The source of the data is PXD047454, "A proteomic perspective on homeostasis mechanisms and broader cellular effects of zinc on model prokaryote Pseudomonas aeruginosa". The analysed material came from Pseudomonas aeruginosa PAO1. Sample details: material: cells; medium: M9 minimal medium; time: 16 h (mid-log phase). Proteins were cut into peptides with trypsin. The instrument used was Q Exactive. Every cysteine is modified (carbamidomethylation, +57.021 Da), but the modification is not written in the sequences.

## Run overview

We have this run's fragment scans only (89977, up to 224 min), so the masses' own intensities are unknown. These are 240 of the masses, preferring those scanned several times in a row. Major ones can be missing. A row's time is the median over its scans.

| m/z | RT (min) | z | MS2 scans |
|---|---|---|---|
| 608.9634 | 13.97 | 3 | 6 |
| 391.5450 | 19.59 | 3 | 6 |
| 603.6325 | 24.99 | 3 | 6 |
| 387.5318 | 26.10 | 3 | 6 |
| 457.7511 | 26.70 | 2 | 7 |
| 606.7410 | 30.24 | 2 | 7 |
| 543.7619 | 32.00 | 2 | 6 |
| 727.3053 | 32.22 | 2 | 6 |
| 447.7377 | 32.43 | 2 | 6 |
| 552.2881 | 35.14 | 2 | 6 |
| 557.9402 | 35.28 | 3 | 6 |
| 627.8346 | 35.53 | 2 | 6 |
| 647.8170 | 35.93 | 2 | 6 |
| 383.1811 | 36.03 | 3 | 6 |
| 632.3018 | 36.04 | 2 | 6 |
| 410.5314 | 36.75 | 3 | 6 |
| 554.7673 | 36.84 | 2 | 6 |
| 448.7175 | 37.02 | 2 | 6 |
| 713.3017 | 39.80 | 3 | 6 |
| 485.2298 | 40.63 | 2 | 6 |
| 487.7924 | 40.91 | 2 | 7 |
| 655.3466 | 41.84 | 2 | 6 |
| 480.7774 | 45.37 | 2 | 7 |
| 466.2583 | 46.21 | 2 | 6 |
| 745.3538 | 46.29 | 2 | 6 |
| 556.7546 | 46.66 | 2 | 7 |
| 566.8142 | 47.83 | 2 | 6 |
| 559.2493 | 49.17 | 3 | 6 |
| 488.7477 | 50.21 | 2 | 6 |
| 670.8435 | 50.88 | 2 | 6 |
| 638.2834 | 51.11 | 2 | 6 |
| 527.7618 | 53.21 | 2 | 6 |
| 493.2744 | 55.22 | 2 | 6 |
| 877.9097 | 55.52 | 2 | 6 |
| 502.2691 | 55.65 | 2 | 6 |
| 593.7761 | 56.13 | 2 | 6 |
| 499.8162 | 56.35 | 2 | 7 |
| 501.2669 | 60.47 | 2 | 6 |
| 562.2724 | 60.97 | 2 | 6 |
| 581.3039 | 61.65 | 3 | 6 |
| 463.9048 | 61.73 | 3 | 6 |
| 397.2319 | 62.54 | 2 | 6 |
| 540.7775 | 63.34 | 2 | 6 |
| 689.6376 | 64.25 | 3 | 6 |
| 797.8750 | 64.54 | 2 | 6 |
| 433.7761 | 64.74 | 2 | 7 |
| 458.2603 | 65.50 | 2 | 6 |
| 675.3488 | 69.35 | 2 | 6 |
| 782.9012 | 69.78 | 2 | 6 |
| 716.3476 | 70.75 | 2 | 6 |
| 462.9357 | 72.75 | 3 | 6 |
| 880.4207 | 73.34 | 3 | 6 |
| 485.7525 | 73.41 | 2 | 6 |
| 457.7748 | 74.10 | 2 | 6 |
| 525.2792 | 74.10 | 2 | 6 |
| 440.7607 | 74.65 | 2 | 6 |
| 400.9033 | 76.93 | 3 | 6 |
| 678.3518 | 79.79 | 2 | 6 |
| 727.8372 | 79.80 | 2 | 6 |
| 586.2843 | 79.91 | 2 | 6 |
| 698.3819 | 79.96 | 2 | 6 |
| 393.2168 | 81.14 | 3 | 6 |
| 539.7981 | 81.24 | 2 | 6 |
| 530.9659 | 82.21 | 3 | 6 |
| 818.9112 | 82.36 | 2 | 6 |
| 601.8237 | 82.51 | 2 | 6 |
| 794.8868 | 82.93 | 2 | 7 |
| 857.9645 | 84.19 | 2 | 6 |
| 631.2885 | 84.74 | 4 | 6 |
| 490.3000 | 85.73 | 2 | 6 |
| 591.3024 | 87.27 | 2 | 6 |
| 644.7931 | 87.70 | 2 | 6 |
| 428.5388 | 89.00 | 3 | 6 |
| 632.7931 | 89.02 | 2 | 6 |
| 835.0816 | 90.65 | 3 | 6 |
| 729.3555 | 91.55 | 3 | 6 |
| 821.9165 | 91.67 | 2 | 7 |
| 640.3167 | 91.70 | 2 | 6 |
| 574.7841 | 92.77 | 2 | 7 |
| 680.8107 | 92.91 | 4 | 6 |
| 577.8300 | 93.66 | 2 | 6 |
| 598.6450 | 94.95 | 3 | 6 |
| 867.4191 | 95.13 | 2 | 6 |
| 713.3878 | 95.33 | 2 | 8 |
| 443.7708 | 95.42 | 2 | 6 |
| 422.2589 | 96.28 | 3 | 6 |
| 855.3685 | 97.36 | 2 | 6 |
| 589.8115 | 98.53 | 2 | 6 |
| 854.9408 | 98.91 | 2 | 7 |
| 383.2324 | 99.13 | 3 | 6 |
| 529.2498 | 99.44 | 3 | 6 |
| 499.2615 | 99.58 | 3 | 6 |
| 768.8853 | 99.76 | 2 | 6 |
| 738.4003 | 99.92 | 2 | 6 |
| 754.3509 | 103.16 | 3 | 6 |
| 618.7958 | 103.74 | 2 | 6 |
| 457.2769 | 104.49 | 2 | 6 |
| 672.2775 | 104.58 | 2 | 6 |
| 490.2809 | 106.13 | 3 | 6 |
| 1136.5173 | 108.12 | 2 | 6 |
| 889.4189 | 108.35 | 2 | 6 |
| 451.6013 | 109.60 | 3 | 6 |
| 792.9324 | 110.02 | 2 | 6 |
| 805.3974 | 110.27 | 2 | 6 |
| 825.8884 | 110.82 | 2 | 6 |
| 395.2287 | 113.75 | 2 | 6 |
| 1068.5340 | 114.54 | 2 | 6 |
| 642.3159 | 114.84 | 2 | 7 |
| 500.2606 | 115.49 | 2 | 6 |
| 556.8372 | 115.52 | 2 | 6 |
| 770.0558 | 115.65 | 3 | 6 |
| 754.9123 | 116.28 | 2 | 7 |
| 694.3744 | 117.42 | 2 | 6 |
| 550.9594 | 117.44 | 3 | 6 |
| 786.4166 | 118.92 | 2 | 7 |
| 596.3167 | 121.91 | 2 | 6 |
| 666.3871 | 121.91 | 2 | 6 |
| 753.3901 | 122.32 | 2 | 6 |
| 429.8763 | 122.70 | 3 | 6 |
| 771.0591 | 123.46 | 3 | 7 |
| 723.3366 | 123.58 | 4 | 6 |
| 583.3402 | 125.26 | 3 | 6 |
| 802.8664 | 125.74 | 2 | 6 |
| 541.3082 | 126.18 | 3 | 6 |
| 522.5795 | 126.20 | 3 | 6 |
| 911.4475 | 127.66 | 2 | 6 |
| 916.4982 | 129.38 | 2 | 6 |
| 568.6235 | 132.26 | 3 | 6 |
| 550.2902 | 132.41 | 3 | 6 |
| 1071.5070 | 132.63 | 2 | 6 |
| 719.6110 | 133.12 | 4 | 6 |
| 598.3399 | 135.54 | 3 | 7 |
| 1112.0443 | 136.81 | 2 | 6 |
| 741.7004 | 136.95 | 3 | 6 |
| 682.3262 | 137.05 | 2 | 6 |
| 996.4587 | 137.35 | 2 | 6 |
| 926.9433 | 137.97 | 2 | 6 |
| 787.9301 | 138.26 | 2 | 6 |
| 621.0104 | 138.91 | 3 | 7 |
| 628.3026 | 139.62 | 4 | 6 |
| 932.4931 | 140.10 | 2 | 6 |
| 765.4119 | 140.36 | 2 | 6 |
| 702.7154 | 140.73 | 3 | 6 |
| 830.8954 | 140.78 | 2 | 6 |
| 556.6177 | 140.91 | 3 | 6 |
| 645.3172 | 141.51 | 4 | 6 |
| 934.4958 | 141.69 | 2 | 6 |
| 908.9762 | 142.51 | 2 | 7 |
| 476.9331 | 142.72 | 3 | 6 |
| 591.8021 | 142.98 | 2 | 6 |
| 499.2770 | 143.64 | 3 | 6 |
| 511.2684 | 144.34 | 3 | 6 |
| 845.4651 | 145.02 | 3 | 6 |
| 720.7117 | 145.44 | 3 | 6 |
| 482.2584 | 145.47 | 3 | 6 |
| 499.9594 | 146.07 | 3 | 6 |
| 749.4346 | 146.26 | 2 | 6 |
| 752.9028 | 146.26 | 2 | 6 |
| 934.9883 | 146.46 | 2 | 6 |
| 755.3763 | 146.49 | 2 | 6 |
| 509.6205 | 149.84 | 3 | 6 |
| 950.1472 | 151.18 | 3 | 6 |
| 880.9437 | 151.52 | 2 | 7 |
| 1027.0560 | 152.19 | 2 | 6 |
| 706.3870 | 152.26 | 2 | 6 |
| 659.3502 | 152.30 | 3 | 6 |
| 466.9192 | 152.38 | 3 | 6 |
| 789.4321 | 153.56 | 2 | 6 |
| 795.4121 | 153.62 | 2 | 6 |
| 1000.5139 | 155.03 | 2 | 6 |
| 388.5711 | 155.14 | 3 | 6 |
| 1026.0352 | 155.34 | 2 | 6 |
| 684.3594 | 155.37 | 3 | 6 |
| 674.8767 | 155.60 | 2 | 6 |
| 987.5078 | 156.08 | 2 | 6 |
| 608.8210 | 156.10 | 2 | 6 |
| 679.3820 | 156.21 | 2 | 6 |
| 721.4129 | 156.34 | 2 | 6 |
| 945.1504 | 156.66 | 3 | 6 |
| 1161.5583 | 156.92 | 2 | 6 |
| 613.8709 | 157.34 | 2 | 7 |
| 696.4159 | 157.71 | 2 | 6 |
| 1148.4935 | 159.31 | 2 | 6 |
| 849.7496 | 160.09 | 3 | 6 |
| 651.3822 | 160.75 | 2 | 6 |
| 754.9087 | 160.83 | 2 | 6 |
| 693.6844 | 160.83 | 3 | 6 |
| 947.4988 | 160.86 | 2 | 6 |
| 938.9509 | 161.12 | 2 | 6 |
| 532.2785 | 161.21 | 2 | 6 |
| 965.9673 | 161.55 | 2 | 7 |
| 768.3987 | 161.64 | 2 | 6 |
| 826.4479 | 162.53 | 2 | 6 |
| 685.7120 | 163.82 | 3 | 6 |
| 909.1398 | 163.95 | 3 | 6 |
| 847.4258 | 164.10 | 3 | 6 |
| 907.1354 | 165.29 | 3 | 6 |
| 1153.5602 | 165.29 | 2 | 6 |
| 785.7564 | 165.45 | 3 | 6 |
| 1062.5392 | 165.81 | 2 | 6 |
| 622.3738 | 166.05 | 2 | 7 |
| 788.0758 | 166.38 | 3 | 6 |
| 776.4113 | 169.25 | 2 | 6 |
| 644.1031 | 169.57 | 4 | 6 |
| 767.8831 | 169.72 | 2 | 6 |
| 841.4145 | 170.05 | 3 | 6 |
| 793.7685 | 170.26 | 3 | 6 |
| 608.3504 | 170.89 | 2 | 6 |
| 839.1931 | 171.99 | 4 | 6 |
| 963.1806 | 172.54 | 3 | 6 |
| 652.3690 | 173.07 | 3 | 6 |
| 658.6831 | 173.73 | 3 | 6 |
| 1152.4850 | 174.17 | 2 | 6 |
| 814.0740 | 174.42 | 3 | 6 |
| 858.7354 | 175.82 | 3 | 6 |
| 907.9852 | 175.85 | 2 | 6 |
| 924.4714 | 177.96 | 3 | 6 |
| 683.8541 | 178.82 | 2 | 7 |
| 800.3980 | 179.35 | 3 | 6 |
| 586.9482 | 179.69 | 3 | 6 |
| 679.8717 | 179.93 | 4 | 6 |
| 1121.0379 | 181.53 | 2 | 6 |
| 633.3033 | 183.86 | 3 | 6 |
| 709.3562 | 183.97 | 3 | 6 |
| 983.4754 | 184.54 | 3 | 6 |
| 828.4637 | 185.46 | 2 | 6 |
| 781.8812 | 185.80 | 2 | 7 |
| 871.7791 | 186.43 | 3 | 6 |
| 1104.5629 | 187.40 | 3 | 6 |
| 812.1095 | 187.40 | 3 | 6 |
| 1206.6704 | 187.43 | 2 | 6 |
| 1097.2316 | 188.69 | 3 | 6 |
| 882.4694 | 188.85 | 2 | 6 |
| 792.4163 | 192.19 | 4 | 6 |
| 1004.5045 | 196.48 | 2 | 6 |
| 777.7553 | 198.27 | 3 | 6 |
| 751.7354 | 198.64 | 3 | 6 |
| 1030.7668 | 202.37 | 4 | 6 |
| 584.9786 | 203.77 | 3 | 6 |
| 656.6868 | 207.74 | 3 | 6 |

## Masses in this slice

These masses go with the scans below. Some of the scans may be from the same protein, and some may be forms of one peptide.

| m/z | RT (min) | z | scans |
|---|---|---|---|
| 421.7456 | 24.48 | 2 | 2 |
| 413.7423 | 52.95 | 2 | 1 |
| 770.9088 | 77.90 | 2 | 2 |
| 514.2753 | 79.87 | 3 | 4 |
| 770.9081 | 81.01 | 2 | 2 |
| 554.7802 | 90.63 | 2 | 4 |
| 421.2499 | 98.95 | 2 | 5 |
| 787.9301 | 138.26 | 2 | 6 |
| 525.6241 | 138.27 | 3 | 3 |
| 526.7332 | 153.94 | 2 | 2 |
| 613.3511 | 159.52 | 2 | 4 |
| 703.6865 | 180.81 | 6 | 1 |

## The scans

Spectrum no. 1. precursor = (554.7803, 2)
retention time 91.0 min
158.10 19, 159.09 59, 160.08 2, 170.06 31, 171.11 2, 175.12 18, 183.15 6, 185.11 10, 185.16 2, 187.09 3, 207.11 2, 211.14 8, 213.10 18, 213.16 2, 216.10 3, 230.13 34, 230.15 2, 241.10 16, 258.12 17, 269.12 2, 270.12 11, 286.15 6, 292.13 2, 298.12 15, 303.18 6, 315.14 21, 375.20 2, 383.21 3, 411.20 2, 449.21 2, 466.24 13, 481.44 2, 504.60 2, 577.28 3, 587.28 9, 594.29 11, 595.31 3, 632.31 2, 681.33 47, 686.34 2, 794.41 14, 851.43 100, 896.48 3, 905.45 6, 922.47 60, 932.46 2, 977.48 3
Annotated peaks: 175.12 (y1) | 303.18 (y2) | 466.24 (y3) | 594.29 (y4) | 681.33 (y5) | 794.41 (y6) | 851.43 (y7) | 922.47 (y8) | 258.12 (b2) | 315.14 (b3) | 286.15 (y2-NH3) | 449.21 (y3-NH3) | 577.28 (y4-NH3) | 230.13 (a2) | 171.11 (GL internal) | 216.10 (SQ internal) | 292.13 (QY internal) | 159.09 (immonium W)
Candidate peptides: {"WAGLSQYQR": 0.99}
Source protein: Probable permease of ABC sugar transporter (PA3189, Q9HZ49)

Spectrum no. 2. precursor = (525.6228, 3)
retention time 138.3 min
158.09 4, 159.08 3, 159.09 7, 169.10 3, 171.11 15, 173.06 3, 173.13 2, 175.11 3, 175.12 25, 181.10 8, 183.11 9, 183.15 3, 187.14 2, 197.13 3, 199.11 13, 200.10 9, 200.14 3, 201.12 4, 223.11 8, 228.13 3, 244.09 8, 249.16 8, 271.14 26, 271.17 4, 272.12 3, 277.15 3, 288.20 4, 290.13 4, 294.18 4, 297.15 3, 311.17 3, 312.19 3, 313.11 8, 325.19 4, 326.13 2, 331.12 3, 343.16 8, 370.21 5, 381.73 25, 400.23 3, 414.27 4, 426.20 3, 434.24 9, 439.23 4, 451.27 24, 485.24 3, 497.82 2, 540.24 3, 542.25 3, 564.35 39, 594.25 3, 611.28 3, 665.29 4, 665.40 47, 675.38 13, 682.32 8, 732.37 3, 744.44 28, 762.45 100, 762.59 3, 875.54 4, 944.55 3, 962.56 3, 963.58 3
Annotated peaks: 175.12 (y1) | 288.20 (y2) | 451.27 (y3) | 564.35 (y4) | 665.40 (y5) | 762.45 (y6) | 381.73 (y6++) | 875.54 (y7) | 962.56 (y8) | 271.14 (b3) | 370.21 (b4) | 485.24 (b5) | 542.25 (b6) | 158.09 (y1-NH3) | 271.17 (y2-NH3) | 434.24 (y3-NH3) | 744.44 (y6-H2O) | 944.55 (y8-H2O) | 682.32 (b8-H2O) | 159.08 (AS internal) | 171.11 (PT-CO internal) | 173.06 (DG internal) | 173.13 (SL-CO internal) | 181.10 (PT-H2O internal) | 183.11 (SL-H2O internal) | 199.11 (PT internal) | 200.10 (AQ internal) | 200.14 (QV-CO internal) | 201.12 (SL internal) | 228.13 (QV internal) | 244.09 (DGA internal) | 249.16 (IY-CO internal) | 272.12 (VDG internal) | 277.15 (IY internal) | 294.18 (LPT-H2O internal) | 312.19 (LPT internal) | 331.12 (DGAS internal) | 343.16 (QVD internal)
Candidate peptides: {"AAQVDGASLPTIYLR": 0.99}
Source protein: Probable permease of ABC sugar transporter (PA3189, Q9HZ49)

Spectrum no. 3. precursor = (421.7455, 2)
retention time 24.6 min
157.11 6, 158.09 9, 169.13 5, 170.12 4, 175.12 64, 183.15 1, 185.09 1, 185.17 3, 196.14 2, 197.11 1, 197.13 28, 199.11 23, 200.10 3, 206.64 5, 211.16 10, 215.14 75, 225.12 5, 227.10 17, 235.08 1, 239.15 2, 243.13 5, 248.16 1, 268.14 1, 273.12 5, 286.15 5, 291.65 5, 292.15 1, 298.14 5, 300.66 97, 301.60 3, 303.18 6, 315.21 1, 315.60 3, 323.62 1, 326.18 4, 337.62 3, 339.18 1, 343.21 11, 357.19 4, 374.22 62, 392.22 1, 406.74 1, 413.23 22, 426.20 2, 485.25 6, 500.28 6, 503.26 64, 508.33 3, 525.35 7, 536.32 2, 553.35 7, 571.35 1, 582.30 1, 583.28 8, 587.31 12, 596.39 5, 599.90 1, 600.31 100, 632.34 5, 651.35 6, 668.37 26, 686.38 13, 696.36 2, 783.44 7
Annotated peaks: 175.12 (y1) | 500.28 (y4) | 587.31 (y5) | 686.38 (y6) | 343.21 (b3) | 553.35 (b5) | 668.37 (b6) | 157.11 (y1-H2O) | 158.09 (y1-NH3) | 273.12 (y2-NH3) | 239.15 (b2-NH3) | 536.32 (b5-NH3) | 651.35 (b6-NH3) | 315.21 (a3) | 525.35 (a5) | 413.23 (precursor-NH3++)
Candidate peptides: {"RVSPLDR": 0.99}
Source protein: Probable permease of ABC sugar transporter (PA3189, Q9HZ49)

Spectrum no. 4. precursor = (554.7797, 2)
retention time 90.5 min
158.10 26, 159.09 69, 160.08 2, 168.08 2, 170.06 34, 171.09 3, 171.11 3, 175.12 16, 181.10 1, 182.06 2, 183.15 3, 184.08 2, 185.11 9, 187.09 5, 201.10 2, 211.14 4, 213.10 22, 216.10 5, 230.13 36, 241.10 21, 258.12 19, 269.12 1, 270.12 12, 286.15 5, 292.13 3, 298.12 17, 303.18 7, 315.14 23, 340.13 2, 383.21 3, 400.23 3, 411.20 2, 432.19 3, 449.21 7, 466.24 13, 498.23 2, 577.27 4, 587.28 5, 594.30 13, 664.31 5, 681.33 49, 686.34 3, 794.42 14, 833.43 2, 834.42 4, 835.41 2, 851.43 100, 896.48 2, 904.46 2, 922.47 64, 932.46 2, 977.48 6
Same precursor as scan 1. Recurring here: that scan's y1, y2, y3, y4, y5, y6, y7 and y8.
Annotated peaks: 175.12 (y1) | 303.18 (y2) | 466.24 (y3) | 594.30 (y4) | 681.33 (y5) | 794.42 (y6) | 851.43 (y7) | 922.47 (y8) | 258.12 (b2) | 315.14 (b3) | 286.15 (y2-NH3) | 449.21 (y3-NH3) | 577.27 (y4-NH3) | 664.31 (y5-NH3) | 833.43 (y7-H2O) | 834.42 (y7-NH3) | 904.46 (y8-H2O) | 230.13 (a2) | 171.11 (GL internal) | 216.10 (SQ internal) | 292.13 (QY internal) | 159.09 (immonium W)
Candidate peptides: {"WAGLSQYQR": 0.99}
Source protein: Probable permease of ABC sugar transporter (PA3189, Q9HZ49)

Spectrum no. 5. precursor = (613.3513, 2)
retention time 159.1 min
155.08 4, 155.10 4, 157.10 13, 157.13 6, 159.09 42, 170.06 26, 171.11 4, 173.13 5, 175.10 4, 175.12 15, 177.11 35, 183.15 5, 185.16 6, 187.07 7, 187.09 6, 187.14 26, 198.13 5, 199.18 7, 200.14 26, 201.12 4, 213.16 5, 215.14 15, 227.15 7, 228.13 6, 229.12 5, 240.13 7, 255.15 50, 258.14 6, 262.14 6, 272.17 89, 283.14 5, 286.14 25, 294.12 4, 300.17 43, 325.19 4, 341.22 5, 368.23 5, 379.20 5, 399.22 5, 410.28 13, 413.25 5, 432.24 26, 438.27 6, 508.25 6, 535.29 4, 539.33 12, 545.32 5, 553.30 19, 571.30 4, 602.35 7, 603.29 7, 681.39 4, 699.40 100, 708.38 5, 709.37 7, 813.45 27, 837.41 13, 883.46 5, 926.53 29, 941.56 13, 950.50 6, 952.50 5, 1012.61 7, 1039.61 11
Annotated peaks: 262.14 (y2) | 432.24 (y4) | 545.32 (y5) | 602.35 (y6) | 699.40 (y7) | 813.45 (y8) | 926.53 (y9) | 1039.61 (y10) | 300.17 (b2) | 413.25 (b3) | 681.39 (y7-H2O) | 272.17 (a2) | 155.08 (PG internal) | 171.11 (GL internal) | 201.12 (LD-CO internal) | 228.13 (LN internal) | 229.12 (LD internal) | 325.19 (LNP internal) | 341.22 (LLN internal) | 399.22 (LGLD internal) | 438.27 (LLNP internal) | 553.30 (PGLGLD internal) | 159.09 (immonium W)
Candidate peptides: {"WLLNPGLGLDK": 0.99}
Source protein: Probable permease of ABC sugar transporter (PA3189, Q9HZ49)
Further peaks fit a co-eluting peptide: VGEVIEEKIESIEFGR, 3+, precursor 611.99. Ions: 157.10 (b2) | 175.12 (y1) | 286.14 (b3) | 379.20 (y3) | 508.25 (y4) | 837.41 (y7) | 950.50 (y8)

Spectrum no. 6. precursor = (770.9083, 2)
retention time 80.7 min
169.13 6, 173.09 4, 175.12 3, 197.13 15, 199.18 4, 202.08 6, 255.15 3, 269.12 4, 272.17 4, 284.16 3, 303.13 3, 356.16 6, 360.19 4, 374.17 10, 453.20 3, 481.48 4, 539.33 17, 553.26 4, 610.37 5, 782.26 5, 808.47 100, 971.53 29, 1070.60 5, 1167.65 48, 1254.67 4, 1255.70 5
Annotated peaks: 175.12 (y1) | 272.17 (y2) | 539.33 (y5) | 610.37 (y6) | 808.47 (y8) | 971.53 (y9) | 1070.60 (y10) | 1167.65 (y11) | 1254.67 (y12) | 173.09 (b2) | 374.17 (b4) | 255.15 (y2-NH3) | 269.12 (b3-H2O) | 356.16 (b4-H2O) | 453.20 (b5-H2O) | 553.26 (b6-NH3) | 169.13 (PV-CO internal) | 197.13 (PV internal) | 202.08 (NS internal) | 284.16 (SPV internal) | 303.13 (TNS internal) | 360.19 (PVY internal)
Candidate peptides: {"ATNSPVYPTAPVAPR": 0.99}
Source protein: Probable permease of ABC sugar transporter (PA3189, Q9HZ49)

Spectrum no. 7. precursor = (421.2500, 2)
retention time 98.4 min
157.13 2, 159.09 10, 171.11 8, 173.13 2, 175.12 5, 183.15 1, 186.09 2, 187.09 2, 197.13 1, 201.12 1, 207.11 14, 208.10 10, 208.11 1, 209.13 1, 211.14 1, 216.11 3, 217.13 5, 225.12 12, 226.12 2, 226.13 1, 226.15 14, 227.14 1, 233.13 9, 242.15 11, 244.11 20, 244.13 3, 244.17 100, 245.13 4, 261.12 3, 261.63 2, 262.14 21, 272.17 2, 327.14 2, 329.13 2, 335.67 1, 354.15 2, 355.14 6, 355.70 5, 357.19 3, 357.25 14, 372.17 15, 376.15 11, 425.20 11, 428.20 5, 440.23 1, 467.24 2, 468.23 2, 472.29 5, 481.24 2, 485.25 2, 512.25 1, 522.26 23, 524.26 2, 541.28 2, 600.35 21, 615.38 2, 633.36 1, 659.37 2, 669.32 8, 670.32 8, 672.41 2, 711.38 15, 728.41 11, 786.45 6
Annotated peaks: 244.17 (y2) | 357.25 (y3) | 600.35 (y5) | 728.41 (y6) | 242.15 (b2) | 485.25 (b4) | 226.15 (y2-H2O) | 227.14 (y2-NH3) | 711.38 (y6-NH3) | 225.12 (b2-NH3) | 467.24 (b4-H2O) | 183.15 (LP-CO internal) | 186.09 (QG internal) | 211.14 (LP internal) | 216.11 (GW-CO internal) | 244.11 (GW internal) | 357.19 (GWL internal) | 372.17 (QGW internal) | 159.09 (immonium W)
Candidate peptides: {"LQGWLPK": 0.99}
Source protein: Probable permease of ABC sugar transporter (PA3189, Q9HZ49)

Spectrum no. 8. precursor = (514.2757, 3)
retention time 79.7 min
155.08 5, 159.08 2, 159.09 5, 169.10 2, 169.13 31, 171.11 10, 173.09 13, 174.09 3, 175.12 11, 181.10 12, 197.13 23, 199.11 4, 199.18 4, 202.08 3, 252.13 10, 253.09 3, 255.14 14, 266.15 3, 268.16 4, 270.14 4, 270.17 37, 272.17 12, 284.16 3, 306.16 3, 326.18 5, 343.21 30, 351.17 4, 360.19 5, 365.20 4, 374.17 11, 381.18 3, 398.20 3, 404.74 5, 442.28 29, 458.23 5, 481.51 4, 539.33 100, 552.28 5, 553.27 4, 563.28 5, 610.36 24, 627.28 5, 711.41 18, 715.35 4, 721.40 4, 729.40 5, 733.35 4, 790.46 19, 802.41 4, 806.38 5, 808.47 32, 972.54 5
Same neutral mass as scan 6, at another charge. The peaks in common include that scan's b2, b4, y1, y2, y5, y6 and y8.
Annotated peaks: 175.12 (y1) | 272.17 (y2) | 343.21 (y3) | 442.28 (y4) | 539.33 (y5) | 270.17 (y5++) | 610.36 (y6) | 711.41 (y7) | 808.47 (y8) | 404.74 (y8++) | 173.09 (b2) | 374.17 (b4) | 733.35 (b7) | 255.14 (y2-NH3) | 326.18 (y3-NH3) | 790.46 (y8-H2O) | 155.08 (b2-H2O) | 552.28 (b6-H2O) | 715.35 (b7-H2O) | 169.10 (AP internal) | 169.13 (PV-CO internal) | 171.11 (VA internal) | 174.09 (NS-CO internal) | 181.10 (PT-H2O internal) | 197.13 (PV internal) | 199.11 (PT internal) | 202.08 (NS internal) | 252.13 (PTA-H2O internal) | 266.15 (SPV-H2O internal) | 268.16 (APV internal) | 270.14 (PTA internal) | 284.16 (SPV internal) | 360.19 (PVY internal) | 398.20 (NSPV internal)
Candidate peptides: {"ATNSPVYPTAPVAPR": 0.99}
Source protein: Probable permease of ABC sugar transporter (PA3189, Q9HZ49)

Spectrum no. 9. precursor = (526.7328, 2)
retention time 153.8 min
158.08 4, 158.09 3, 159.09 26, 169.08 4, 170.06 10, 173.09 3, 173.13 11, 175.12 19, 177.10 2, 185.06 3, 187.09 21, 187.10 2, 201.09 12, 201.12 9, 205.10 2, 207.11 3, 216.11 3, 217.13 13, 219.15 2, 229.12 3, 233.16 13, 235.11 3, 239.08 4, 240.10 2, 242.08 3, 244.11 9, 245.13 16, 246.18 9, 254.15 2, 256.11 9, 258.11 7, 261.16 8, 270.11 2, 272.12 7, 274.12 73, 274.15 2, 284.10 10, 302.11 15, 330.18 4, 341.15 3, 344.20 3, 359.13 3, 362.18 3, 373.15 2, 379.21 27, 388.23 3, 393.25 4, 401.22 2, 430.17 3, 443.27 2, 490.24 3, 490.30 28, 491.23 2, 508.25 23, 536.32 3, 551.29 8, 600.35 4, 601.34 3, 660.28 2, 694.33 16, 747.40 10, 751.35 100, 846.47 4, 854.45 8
Annotated peaks: 175.12 (y1) | 379.21 (y3) | 508.25 (y4) | 694.33 (y5) | 751.35 (y6) | 302.11 (b2) | 359.13 (b3) | 158.09 (y1-NH3) | 362.18 (y3-NH3) | 490.24 (y4-H2O) | 284.10 (b2-H2O) | 274.12 (a2) | 177.10 (GF-CO internal) | 205.10 (GF internal) | 216.11 (WG-CO internal) | 244.11 (WG internal) | 373.15 (GWE internal) | 430.17 (GWEG internal) | 159.09 (immonium W)
Candidate peptides: {"DWGWEGFR": 0.99}
Source protein: Probable permease of ABC sugar transporter (PA3189, Q9HZ49)
Further peaks fit a co-eluting peptide: FLAEASLVEQPFVK, 3+, precursor 526.62. Ions: 246.18 (y2) | 261.16 (b2) | 393.25 (y3) | 490.30 (y4) | 747.40 (y6) | 846.47 (y7)

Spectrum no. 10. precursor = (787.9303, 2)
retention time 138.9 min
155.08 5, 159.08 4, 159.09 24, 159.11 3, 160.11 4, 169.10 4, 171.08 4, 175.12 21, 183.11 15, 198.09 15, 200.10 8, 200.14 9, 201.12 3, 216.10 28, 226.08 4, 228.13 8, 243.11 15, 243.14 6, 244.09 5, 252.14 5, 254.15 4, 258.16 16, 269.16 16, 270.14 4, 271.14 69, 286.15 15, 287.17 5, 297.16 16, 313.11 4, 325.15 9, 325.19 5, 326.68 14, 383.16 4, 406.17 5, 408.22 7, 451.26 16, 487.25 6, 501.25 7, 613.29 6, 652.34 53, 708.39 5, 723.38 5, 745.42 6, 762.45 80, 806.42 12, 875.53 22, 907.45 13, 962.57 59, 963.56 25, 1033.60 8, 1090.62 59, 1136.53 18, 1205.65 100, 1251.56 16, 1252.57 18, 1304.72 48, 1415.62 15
Same neutral mass as scan 2, at another charge. The peaks in common include that scan's b3, y1, y3, y6, y7 and y8.
Annotated peaks: 175.12 (y1) | 451.26 (y3) | 762.45 (y6) | 875.53 (y7) | 962.57 (y8) | 1033.60 (y9) | 1090.62 (y10) | 1205.65 (y11) | 1304.72 (y12) | 271.14 (b3) | 613.29 (b7) | 745.42 (y6-NH3) | 243.14 (a3) | 183.11 (SL-H2O internal) | 198.09 (GAS-H2O internal) | 200.10 (AQ internal) | 200.14 (QV-CO internal) | 201.12 (SL internal) | 216.10 (GAS internal) | 228.13 (QV internal) | 244.09 (DGA internal)
Candidate peptides: {"AAQVDGASLPTIYLR": 0.99}
Source protein: Probable permease of ABC sugar transporter (PA3189, Q9HZ49)

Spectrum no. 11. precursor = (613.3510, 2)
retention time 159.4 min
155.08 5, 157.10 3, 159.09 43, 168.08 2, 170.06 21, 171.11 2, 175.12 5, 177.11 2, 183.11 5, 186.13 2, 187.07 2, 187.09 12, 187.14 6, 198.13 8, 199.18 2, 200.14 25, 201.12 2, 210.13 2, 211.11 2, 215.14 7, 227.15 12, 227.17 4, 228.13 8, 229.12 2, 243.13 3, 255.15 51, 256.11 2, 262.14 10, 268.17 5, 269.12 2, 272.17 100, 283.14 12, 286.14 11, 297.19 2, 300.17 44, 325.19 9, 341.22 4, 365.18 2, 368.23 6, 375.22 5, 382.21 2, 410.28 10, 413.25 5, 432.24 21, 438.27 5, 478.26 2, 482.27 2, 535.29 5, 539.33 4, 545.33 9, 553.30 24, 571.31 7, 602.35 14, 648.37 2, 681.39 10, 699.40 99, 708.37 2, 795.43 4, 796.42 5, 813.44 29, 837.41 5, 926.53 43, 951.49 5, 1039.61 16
The same precursor as scan 5 and at about the same time. Recurring here: scan 5's y2, y4, y5, y6, y7, y8, y9 and y10.
Annotated peaks: 262.14 (y2) | 375.22 (y3) | 432.24 (y4) | 545.33 (y5) | 602.35 (y6) | 699.40 (y7) | 813.44 (y8) | 926.53 (y9) | 1039.61 (y10) | 300.17 (b2) | 413.25 (b3) | 681.39 (y7-H2O) | 795.43 (y8-H2O) | 796.42 (y8-NH3) | 272.17 (a2) | 155.08 (PG internal) | 171.11 (GL internal) | 199.18 (LL-CO internal) | 201.12 (LD-CO internal) | 227.17 (LL internal) | 228.13 (LN internal) | 229.12 (LD internal) | 268.17 (PGL internal) | 269.12 (NPG internal) | 286.14 (GLD internal) | 325.19 (LNP internal) | 341.22 (LLN internal) | 382.21 (LNPG internal) | 438.27 (LLNP internal) | 553.30 (PGLGLD internal) | 159.09 (immonium W)
Candidate peptides: {"WLLNPGLGLDK": 0.99}
Source protein: Probable permease of ABC sugar transporter (PA3189, Q9HZ49)

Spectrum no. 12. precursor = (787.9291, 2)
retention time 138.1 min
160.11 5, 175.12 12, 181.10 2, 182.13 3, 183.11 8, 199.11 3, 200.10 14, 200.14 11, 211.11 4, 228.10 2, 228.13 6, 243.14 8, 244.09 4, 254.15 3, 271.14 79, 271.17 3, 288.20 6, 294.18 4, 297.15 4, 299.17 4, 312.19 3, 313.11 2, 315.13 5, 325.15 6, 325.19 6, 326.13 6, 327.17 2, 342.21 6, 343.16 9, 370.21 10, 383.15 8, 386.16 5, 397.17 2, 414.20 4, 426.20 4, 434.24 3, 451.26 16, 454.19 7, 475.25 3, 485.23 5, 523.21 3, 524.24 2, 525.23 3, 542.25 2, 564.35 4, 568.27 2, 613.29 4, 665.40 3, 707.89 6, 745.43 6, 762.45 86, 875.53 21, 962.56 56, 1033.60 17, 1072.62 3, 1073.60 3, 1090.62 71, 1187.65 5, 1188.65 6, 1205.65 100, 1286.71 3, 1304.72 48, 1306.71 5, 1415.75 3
The same precursor as scan 10. Recurring here: that scan's y3, y6, y7, y8, y9, y10, y11 and y12.
Annotated peaks: 175.12 (y1) | 288.20 (y2) | 451.26 (y3) | 564.35 (y4) | 665.40 (y5) | 762.45 (y6) | 875.53 (y7) | 962.56 (y8) | 1033.60 (y9) | 1090.62 (y10) | 1205.65 (y11) | 1304.72 (y12) | 271.14 (b3) | 370.21 (b4) | 485.23 (b5) | 542.25 (b6) | 613.29 (b7) | 271.17 (y2-NH3) | 434.24 (y3-NH3) | 745.43 (y6-NH3) | 1072.62 (y10-H2O) | 1073.60 (y10-NH3) | 1187.65 (y11-H2O) | 1286.71 (y12-H2O) | 1415.75 (y13-NH3) | 707.89 (y13-H2O++) | 524.24 (b6-H2O) | 525.23 (b6-NH3) | 243.14 (a3) | 342.21 (a4) | 181.10 (PT-H2O internal) | 199.11 (PT internal) | 200.10 (AQ internal) | 200.14 (QV-CO internal) | 228.13 (QV internal) | 244.09 (DGA internal) | 294.18 (LPT-H2O internal) | 299.17 (AQV internal) | 312.19 (LPT internal) | 343.16 (QVD internal) | 414.20 (AQVD internal) | 475.25 (PTIY internal) | 1188.65 (y11-H2O isotope)
Candidate peptides: {"AAQVDGASLPTIYLR": 0.99}
Source protein: Probable permease of ABC sugar transporter (PA3189, Q9HZ49)

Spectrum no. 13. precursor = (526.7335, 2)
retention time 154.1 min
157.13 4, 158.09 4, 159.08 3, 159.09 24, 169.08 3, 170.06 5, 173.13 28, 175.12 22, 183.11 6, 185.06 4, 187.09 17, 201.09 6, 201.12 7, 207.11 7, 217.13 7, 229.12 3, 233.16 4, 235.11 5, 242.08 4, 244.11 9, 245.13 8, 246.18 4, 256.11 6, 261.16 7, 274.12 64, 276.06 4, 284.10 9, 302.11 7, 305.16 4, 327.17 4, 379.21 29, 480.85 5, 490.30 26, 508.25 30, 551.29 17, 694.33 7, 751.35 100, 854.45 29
Same precursor as scan 9 and at about the same time. Recurring here: that scan's b2, y1, y3, y4, y5 and y6.
Annotated peaks: 175.12 (y1) | 379.21 (y3) | 508.25 (y4) | 694.33 (y5) | 751.35 (y6) | 302.11 (b2) | 158.09 (y1-NH3) | 305.16 (y2-NH3) | 284.10 (b2-H2O) | 274.12 (a2) | 244.11 (WG internal) | 159.09 (immonium W)
Candidate peptides: {"DWGWEGFR": 0.99}
Source protein: Probable permease of ABC sugar transporter (PA3189, Q9HZ49)

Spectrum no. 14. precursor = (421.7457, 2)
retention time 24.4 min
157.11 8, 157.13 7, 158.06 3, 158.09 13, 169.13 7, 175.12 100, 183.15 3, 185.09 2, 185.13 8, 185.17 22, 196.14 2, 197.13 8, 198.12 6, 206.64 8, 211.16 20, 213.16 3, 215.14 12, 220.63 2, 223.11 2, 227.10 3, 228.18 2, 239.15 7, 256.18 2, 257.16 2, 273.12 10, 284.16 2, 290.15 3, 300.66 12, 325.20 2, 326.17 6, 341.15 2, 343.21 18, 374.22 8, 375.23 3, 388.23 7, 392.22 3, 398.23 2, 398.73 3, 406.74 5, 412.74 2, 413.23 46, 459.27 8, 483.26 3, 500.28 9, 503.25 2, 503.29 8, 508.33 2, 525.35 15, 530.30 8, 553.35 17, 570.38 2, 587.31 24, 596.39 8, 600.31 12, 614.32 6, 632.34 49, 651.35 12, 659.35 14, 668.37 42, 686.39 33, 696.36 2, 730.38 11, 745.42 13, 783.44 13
Same precursor as scan 3 and at about the same time. The peaks in common include that scan's b3, b5, b6, y1, y4, y5 and y6.
Annotated peaks: 175.12 (y1) | 290.15 (y2) | 500.28 (y4) | 587.31 (y5) | 686.39 (y6) | 256.18 (b2) | 343.21 (b3) | 220.63 (b4++) | 553.35 (b5) | 668.37 (b6) | 157.11 (y1-H2O) | 158.09 (y1-NH3) | 273.12 (y2-NH3) | 483.26 (y4-NH3) | 239.15 (b2-NH3) | 325.20 (b3-H2O) | 651.35 (b6-NH3) | 326.17 (b6-NH3++) | 228.18 (a2) | 525.35 (a5) | 412.74 (precursor-H2O++) | 413.23 (precursor-NH3++) | 185.09 (SP internal) | 284.16 (VSP internal)
Candidate peptides: {"RVSPLDR": 0.99}
Source protein: Probable permease of ABC sugar transporter (PA3189, Q9HZ49)

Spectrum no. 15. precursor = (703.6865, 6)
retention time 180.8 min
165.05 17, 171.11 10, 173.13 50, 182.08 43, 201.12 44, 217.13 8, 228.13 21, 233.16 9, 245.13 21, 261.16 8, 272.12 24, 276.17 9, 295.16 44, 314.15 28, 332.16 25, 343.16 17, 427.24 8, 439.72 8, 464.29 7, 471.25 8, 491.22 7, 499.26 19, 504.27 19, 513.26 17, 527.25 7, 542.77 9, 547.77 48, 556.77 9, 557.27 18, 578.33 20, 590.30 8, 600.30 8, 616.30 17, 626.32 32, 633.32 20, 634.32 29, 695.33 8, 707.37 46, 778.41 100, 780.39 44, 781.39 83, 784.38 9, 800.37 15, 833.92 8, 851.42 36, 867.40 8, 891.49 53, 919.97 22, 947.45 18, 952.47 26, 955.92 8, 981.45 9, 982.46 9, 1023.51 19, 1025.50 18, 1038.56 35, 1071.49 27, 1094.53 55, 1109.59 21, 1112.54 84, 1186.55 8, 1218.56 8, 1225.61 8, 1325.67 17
Annotated peaks: no assignments
Candidate peptides: unknown
Several fragments fit a peptide of similar m/z: INDKYFPFSIY, 2+, precursor 703.85. Ions: 182.08 (y1) | 228.13 (b2) | 295.16 (y2) | 343.16 (b3) | 626.32 (y5) | 634.32 (b5) | 781.39 (b6) | 1025.50 (b8) | 1112.54 (b9)

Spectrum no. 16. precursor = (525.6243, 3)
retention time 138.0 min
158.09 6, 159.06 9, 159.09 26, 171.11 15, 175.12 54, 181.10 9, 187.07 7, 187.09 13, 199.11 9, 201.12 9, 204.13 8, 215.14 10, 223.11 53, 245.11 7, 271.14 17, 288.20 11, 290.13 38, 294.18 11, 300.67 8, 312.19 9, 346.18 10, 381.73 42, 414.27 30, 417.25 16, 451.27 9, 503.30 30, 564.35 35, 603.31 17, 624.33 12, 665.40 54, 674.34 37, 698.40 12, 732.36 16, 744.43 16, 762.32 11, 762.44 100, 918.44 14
The same precursor as scan 2 and at about the same time. Shared peaks include scan 2's b3, y1, y2, y3, y4, y5, y6 and y6++.
Annotated peaks: 175.12 (y1) | 288.20 (y2) | 451.27 (y3) | 564.35 (y4) | 665.40 (y5) | 762.44 (y6) | 381.73 (y6++) | 271.14 (b3) | 158.09 (y1-NH3) | 744.43 (y6-H2O) | 171.11 (PT-CO internal) | 181.10 (PT-H2O internal) | 199.11 (PT internal) | 201.12 (SL internal) | 215.14 (TI internal) | 294.18 (LPT-H2O internal) | 312.19 (LPT internal)
Candidate peptides: {"AAQVDGASLPTIYLR": 0.99}
Source protein: Probable permease of ABC sugar transporter (PA3189, Q9HZ49)

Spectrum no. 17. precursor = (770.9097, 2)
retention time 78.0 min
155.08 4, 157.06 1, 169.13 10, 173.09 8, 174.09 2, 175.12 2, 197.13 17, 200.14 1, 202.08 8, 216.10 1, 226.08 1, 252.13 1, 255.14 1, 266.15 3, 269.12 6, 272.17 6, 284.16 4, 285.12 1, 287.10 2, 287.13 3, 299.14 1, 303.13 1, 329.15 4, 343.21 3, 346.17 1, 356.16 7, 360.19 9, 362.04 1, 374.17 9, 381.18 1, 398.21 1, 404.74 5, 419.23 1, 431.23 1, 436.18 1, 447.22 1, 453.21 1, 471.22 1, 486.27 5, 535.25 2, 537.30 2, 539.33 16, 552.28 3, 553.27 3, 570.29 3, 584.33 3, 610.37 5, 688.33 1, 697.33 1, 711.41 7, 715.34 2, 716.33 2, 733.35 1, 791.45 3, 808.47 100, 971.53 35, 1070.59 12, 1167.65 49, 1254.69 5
Same neutral mass as scan 8, at another charge, but 2 min earlier. The peaks in common include scan 8's y1, y2, y3, y5, y6, y7, y8 and y8++.
Annotated peaks: 175.12 (y1) | 272.17 (y2) | 343.21 (y3) | 539.33 (y5) | 610.37 (y6) | 711.41 (y7) | 808.47 (y8) | 404.74 (y8++) | 971.53 (y9) | 486.27 (y9++) | 1070.59 (y10) | 1167.65 (y11) | 584.33 (y11++) | 1254.69 (y12) | 173.09 (b2) | 287.13 (b3) | 374.17 (b4) | 471.22 (b5) | 570.29 (b6) | 733.35 (b7) | 255.14 (y2-NH3) | 155.08 (b2-H2O) | 269.12 (b3-H2O) | 356.16 (b4-H2O) | 453.21 (b5-H2O) | 552.28 (b6-H2O) | 553.27 (b6-NH3) | 715.34 (b7-H2O) | 716.33 (b7-NH3) | 346.17 (a4) | 169.13 (PV-CO internal) | 174.09 (NS-CO internal) | 197.13 (PV internal) | 202.08 (NS internal) | 216.10 (TN internal) | 266.15 (SPV-H2O internal) | 284.16 (SPV internal) | 285.12 (TNS-H2O internal) | 299.14 (NSP internal) | 303.13 (TNS internal) | 360.19 (PVY internal) | 447.22 (SPVY internal) | 537.30 (PTAPVA internal)
Candidate peptides: {"ATNSPVYPTAPVAPR": 0.99}
Source protein: Probable permease of ABC sugar transporter (PA3189, Q9HZ49)

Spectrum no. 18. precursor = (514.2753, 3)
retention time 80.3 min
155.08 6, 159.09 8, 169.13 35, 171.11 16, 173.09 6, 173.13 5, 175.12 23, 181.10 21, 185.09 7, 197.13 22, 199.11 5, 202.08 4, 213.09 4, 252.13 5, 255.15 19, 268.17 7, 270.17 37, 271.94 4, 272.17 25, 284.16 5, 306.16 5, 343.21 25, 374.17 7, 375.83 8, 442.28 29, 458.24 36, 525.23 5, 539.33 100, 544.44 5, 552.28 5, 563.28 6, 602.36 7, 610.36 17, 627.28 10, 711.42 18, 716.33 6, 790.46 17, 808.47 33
The same neutral mass as scan 17, at another charge, but 2 min later. Recurring here: scan 17's b4, y1, y2, y3, y5, y6, y7 and y8.
Annotated peaks: 175.12 (y1) | 272.17 (y2) | 343.21 (y3) | 442.28 (y4) | 539.33 (y5) | 270.17 (y5++) | 610.36 (y6) | 711.42 (y7) | 808.47 (y8) | 173.09 (b2) | 374.17 (b4) | 255.15 (y2-NH3) | 790.46 (y8-H2O) | 155.08 (b2-H2O) | 552.28 (b6-H2O) | 716.33 (b7-NH3) | 169.13 (PV-CO internal) | 171.11 (VA internal) | 181.10 (PT-H2O internal) | 185.09 (SP internal) | 197.13 (PV internal) | 199.11 (PT internal) | 202.08 (NS internal) | 268.17 (APV internal) | 284.16 (SPV internal)
Candidate peptides: {"ATNSPVYPTAPVAPR": 0.99}
Source protein: Probable permease of ABC sugar transporter (PA3189, Q9HZ49)

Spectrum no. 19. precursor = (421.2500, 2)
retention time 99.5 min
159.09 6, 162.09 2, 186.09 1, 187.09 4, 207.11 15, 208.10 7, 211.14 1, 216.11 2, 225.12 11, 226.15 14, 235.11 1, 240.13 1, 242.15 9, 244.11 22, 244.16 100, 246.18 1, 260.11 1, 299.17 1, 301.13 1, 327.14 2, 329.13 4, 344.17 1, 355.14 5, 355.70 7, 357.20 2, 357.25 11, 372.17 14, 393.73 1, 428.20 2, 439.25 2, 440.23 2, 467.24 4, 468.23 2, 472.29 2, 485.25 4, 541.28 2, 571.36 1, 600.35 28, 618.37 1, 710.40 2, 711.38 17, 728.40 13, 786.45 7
Same precursor as scan 7. Shared peaks include that scan's b2, b4, y2, y3, y5 and y6.
Annotated peaks: 244.16 (y2) | 357.25 (y3) | 600.35 (y5) | 728.40 (y6) | 242.15 (b2) | 299.17 (b3) | 485.25 (b4) | 226.15 (y2-H2O) | 711.38 (y6-NH3) | 225.12 (b2-NH3) | 467.24 (b4-H2O) | 186.09 (QG internal) | 211.14 (LP internal) | 216.11 (GW-CO internal) | 244.11 (GW internal) | 372.17 (QGW internal) | 159.09 (immonium W)
Candidate peptides: {"LQGWLPK": 0.99}
Source protein: Probable permease of ABC sugar transporter (PA3189, Q9HZ49)

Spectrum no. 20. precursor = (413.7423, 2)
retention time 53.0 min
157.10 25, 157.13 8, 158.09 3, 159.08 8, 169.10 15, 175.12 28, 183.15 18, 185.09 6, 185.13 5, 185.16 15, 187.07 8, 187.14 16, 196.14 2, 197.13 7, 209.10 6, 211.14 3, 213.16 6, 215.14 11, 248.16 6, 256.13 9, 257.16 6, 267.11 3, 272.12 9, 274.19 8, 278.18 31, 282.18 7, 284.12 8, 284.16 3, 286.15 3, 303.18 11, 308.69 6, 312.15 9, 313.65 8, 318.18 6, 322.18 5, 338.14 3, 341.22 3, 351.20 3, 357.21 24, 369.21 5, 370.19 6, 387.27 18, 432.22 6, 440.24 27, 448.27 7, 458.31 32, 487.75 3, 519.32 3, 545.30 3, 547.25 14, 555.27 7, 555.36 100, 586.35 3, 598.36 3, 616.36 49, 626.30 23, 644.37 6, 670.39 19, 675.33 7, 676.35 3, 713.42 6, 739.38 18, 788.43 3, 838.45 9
Annotated peaks: 175.12 (y1) | 274.19 (y2) | 387.27 (y3) | 458.31 (y4) | 555.36 (y5) | 278.18 (y5++) | 670.39 (y6) | 157.10 (b2) | 272.12 (b3) | 158.09 (y1-NH3) | 257.16 (y2-NH3) | 282.18 (PAI internal) | 284.12 (DPA internal) | 312.15 (VDP internal)
Candidate peptides: {"GVDPAIVR": 0.99}
Source protein: Probable permease of ABC sugar transporter (PA3189, Q9HZ49)

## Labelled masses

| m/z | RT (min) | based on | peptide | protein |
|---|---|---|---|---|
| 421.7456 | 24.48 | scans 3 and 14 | RVSPLDR | Probable permease of ABC sugar transporter (Q9HZ49) |
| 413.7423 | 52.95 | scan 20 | GVDPAIVR | Probable permease of ABC sugar transporter (Q9HZ49) |
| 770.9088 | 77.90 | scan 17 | ATNSPVYPTAPVAPR | Probable permease of ABC sugar transporter (Q9HZ49) |
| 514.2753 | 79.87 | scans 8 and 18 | ATNSPVYPTAPVAPR | Probable permease of ABC sugar transporter (Q9HZ49) |
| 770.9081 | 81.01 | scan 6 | ATNSPVYPTAPVAPR | Probable permease of ABC sugar transporter (Q9HZ49) |
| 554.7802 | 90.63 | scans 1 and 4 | WAGLSQYQR | Probable permease of ABC sugar transporter (Q9HZ49) |
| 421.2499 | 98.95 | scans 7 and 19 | LQGWLPK | Probable permease of ABC sugar transporter (Q9HZ49) |
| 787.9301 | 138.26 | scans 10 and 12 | AAQVDGASLPTIYLR | Probable permease of ABC sugar transporter (Q9HZ49) |
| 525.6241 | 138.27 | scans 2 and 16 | AAQVDGASLPTIYLR | Probable permease of ABC sugar transporter (Q9HZ49) |
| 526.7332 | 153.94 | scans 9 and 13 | DWGWEGFR | Probable permease of ABC sugar transporter (Q9HZ49) |
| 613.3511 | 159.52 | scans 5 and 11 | WLLNPGLGLDK | Probable permease of ABC sugar transporter (Q9HZ49) |
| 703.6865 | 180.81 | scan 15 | no label | - |

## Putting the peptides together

- Scans 1, 2, 3, 4, 5, 6, 7, 8, 9, 10, 11, 12, 13, 14, 16, 17, 18, 19 and 20: 8 peptides of Probable permease of ABC sugar transporter (PA3189, Q9HZ49). These scans cover residues 2-30, 67-75, 142-152, 156-163 and 199-221 of its 310 residues.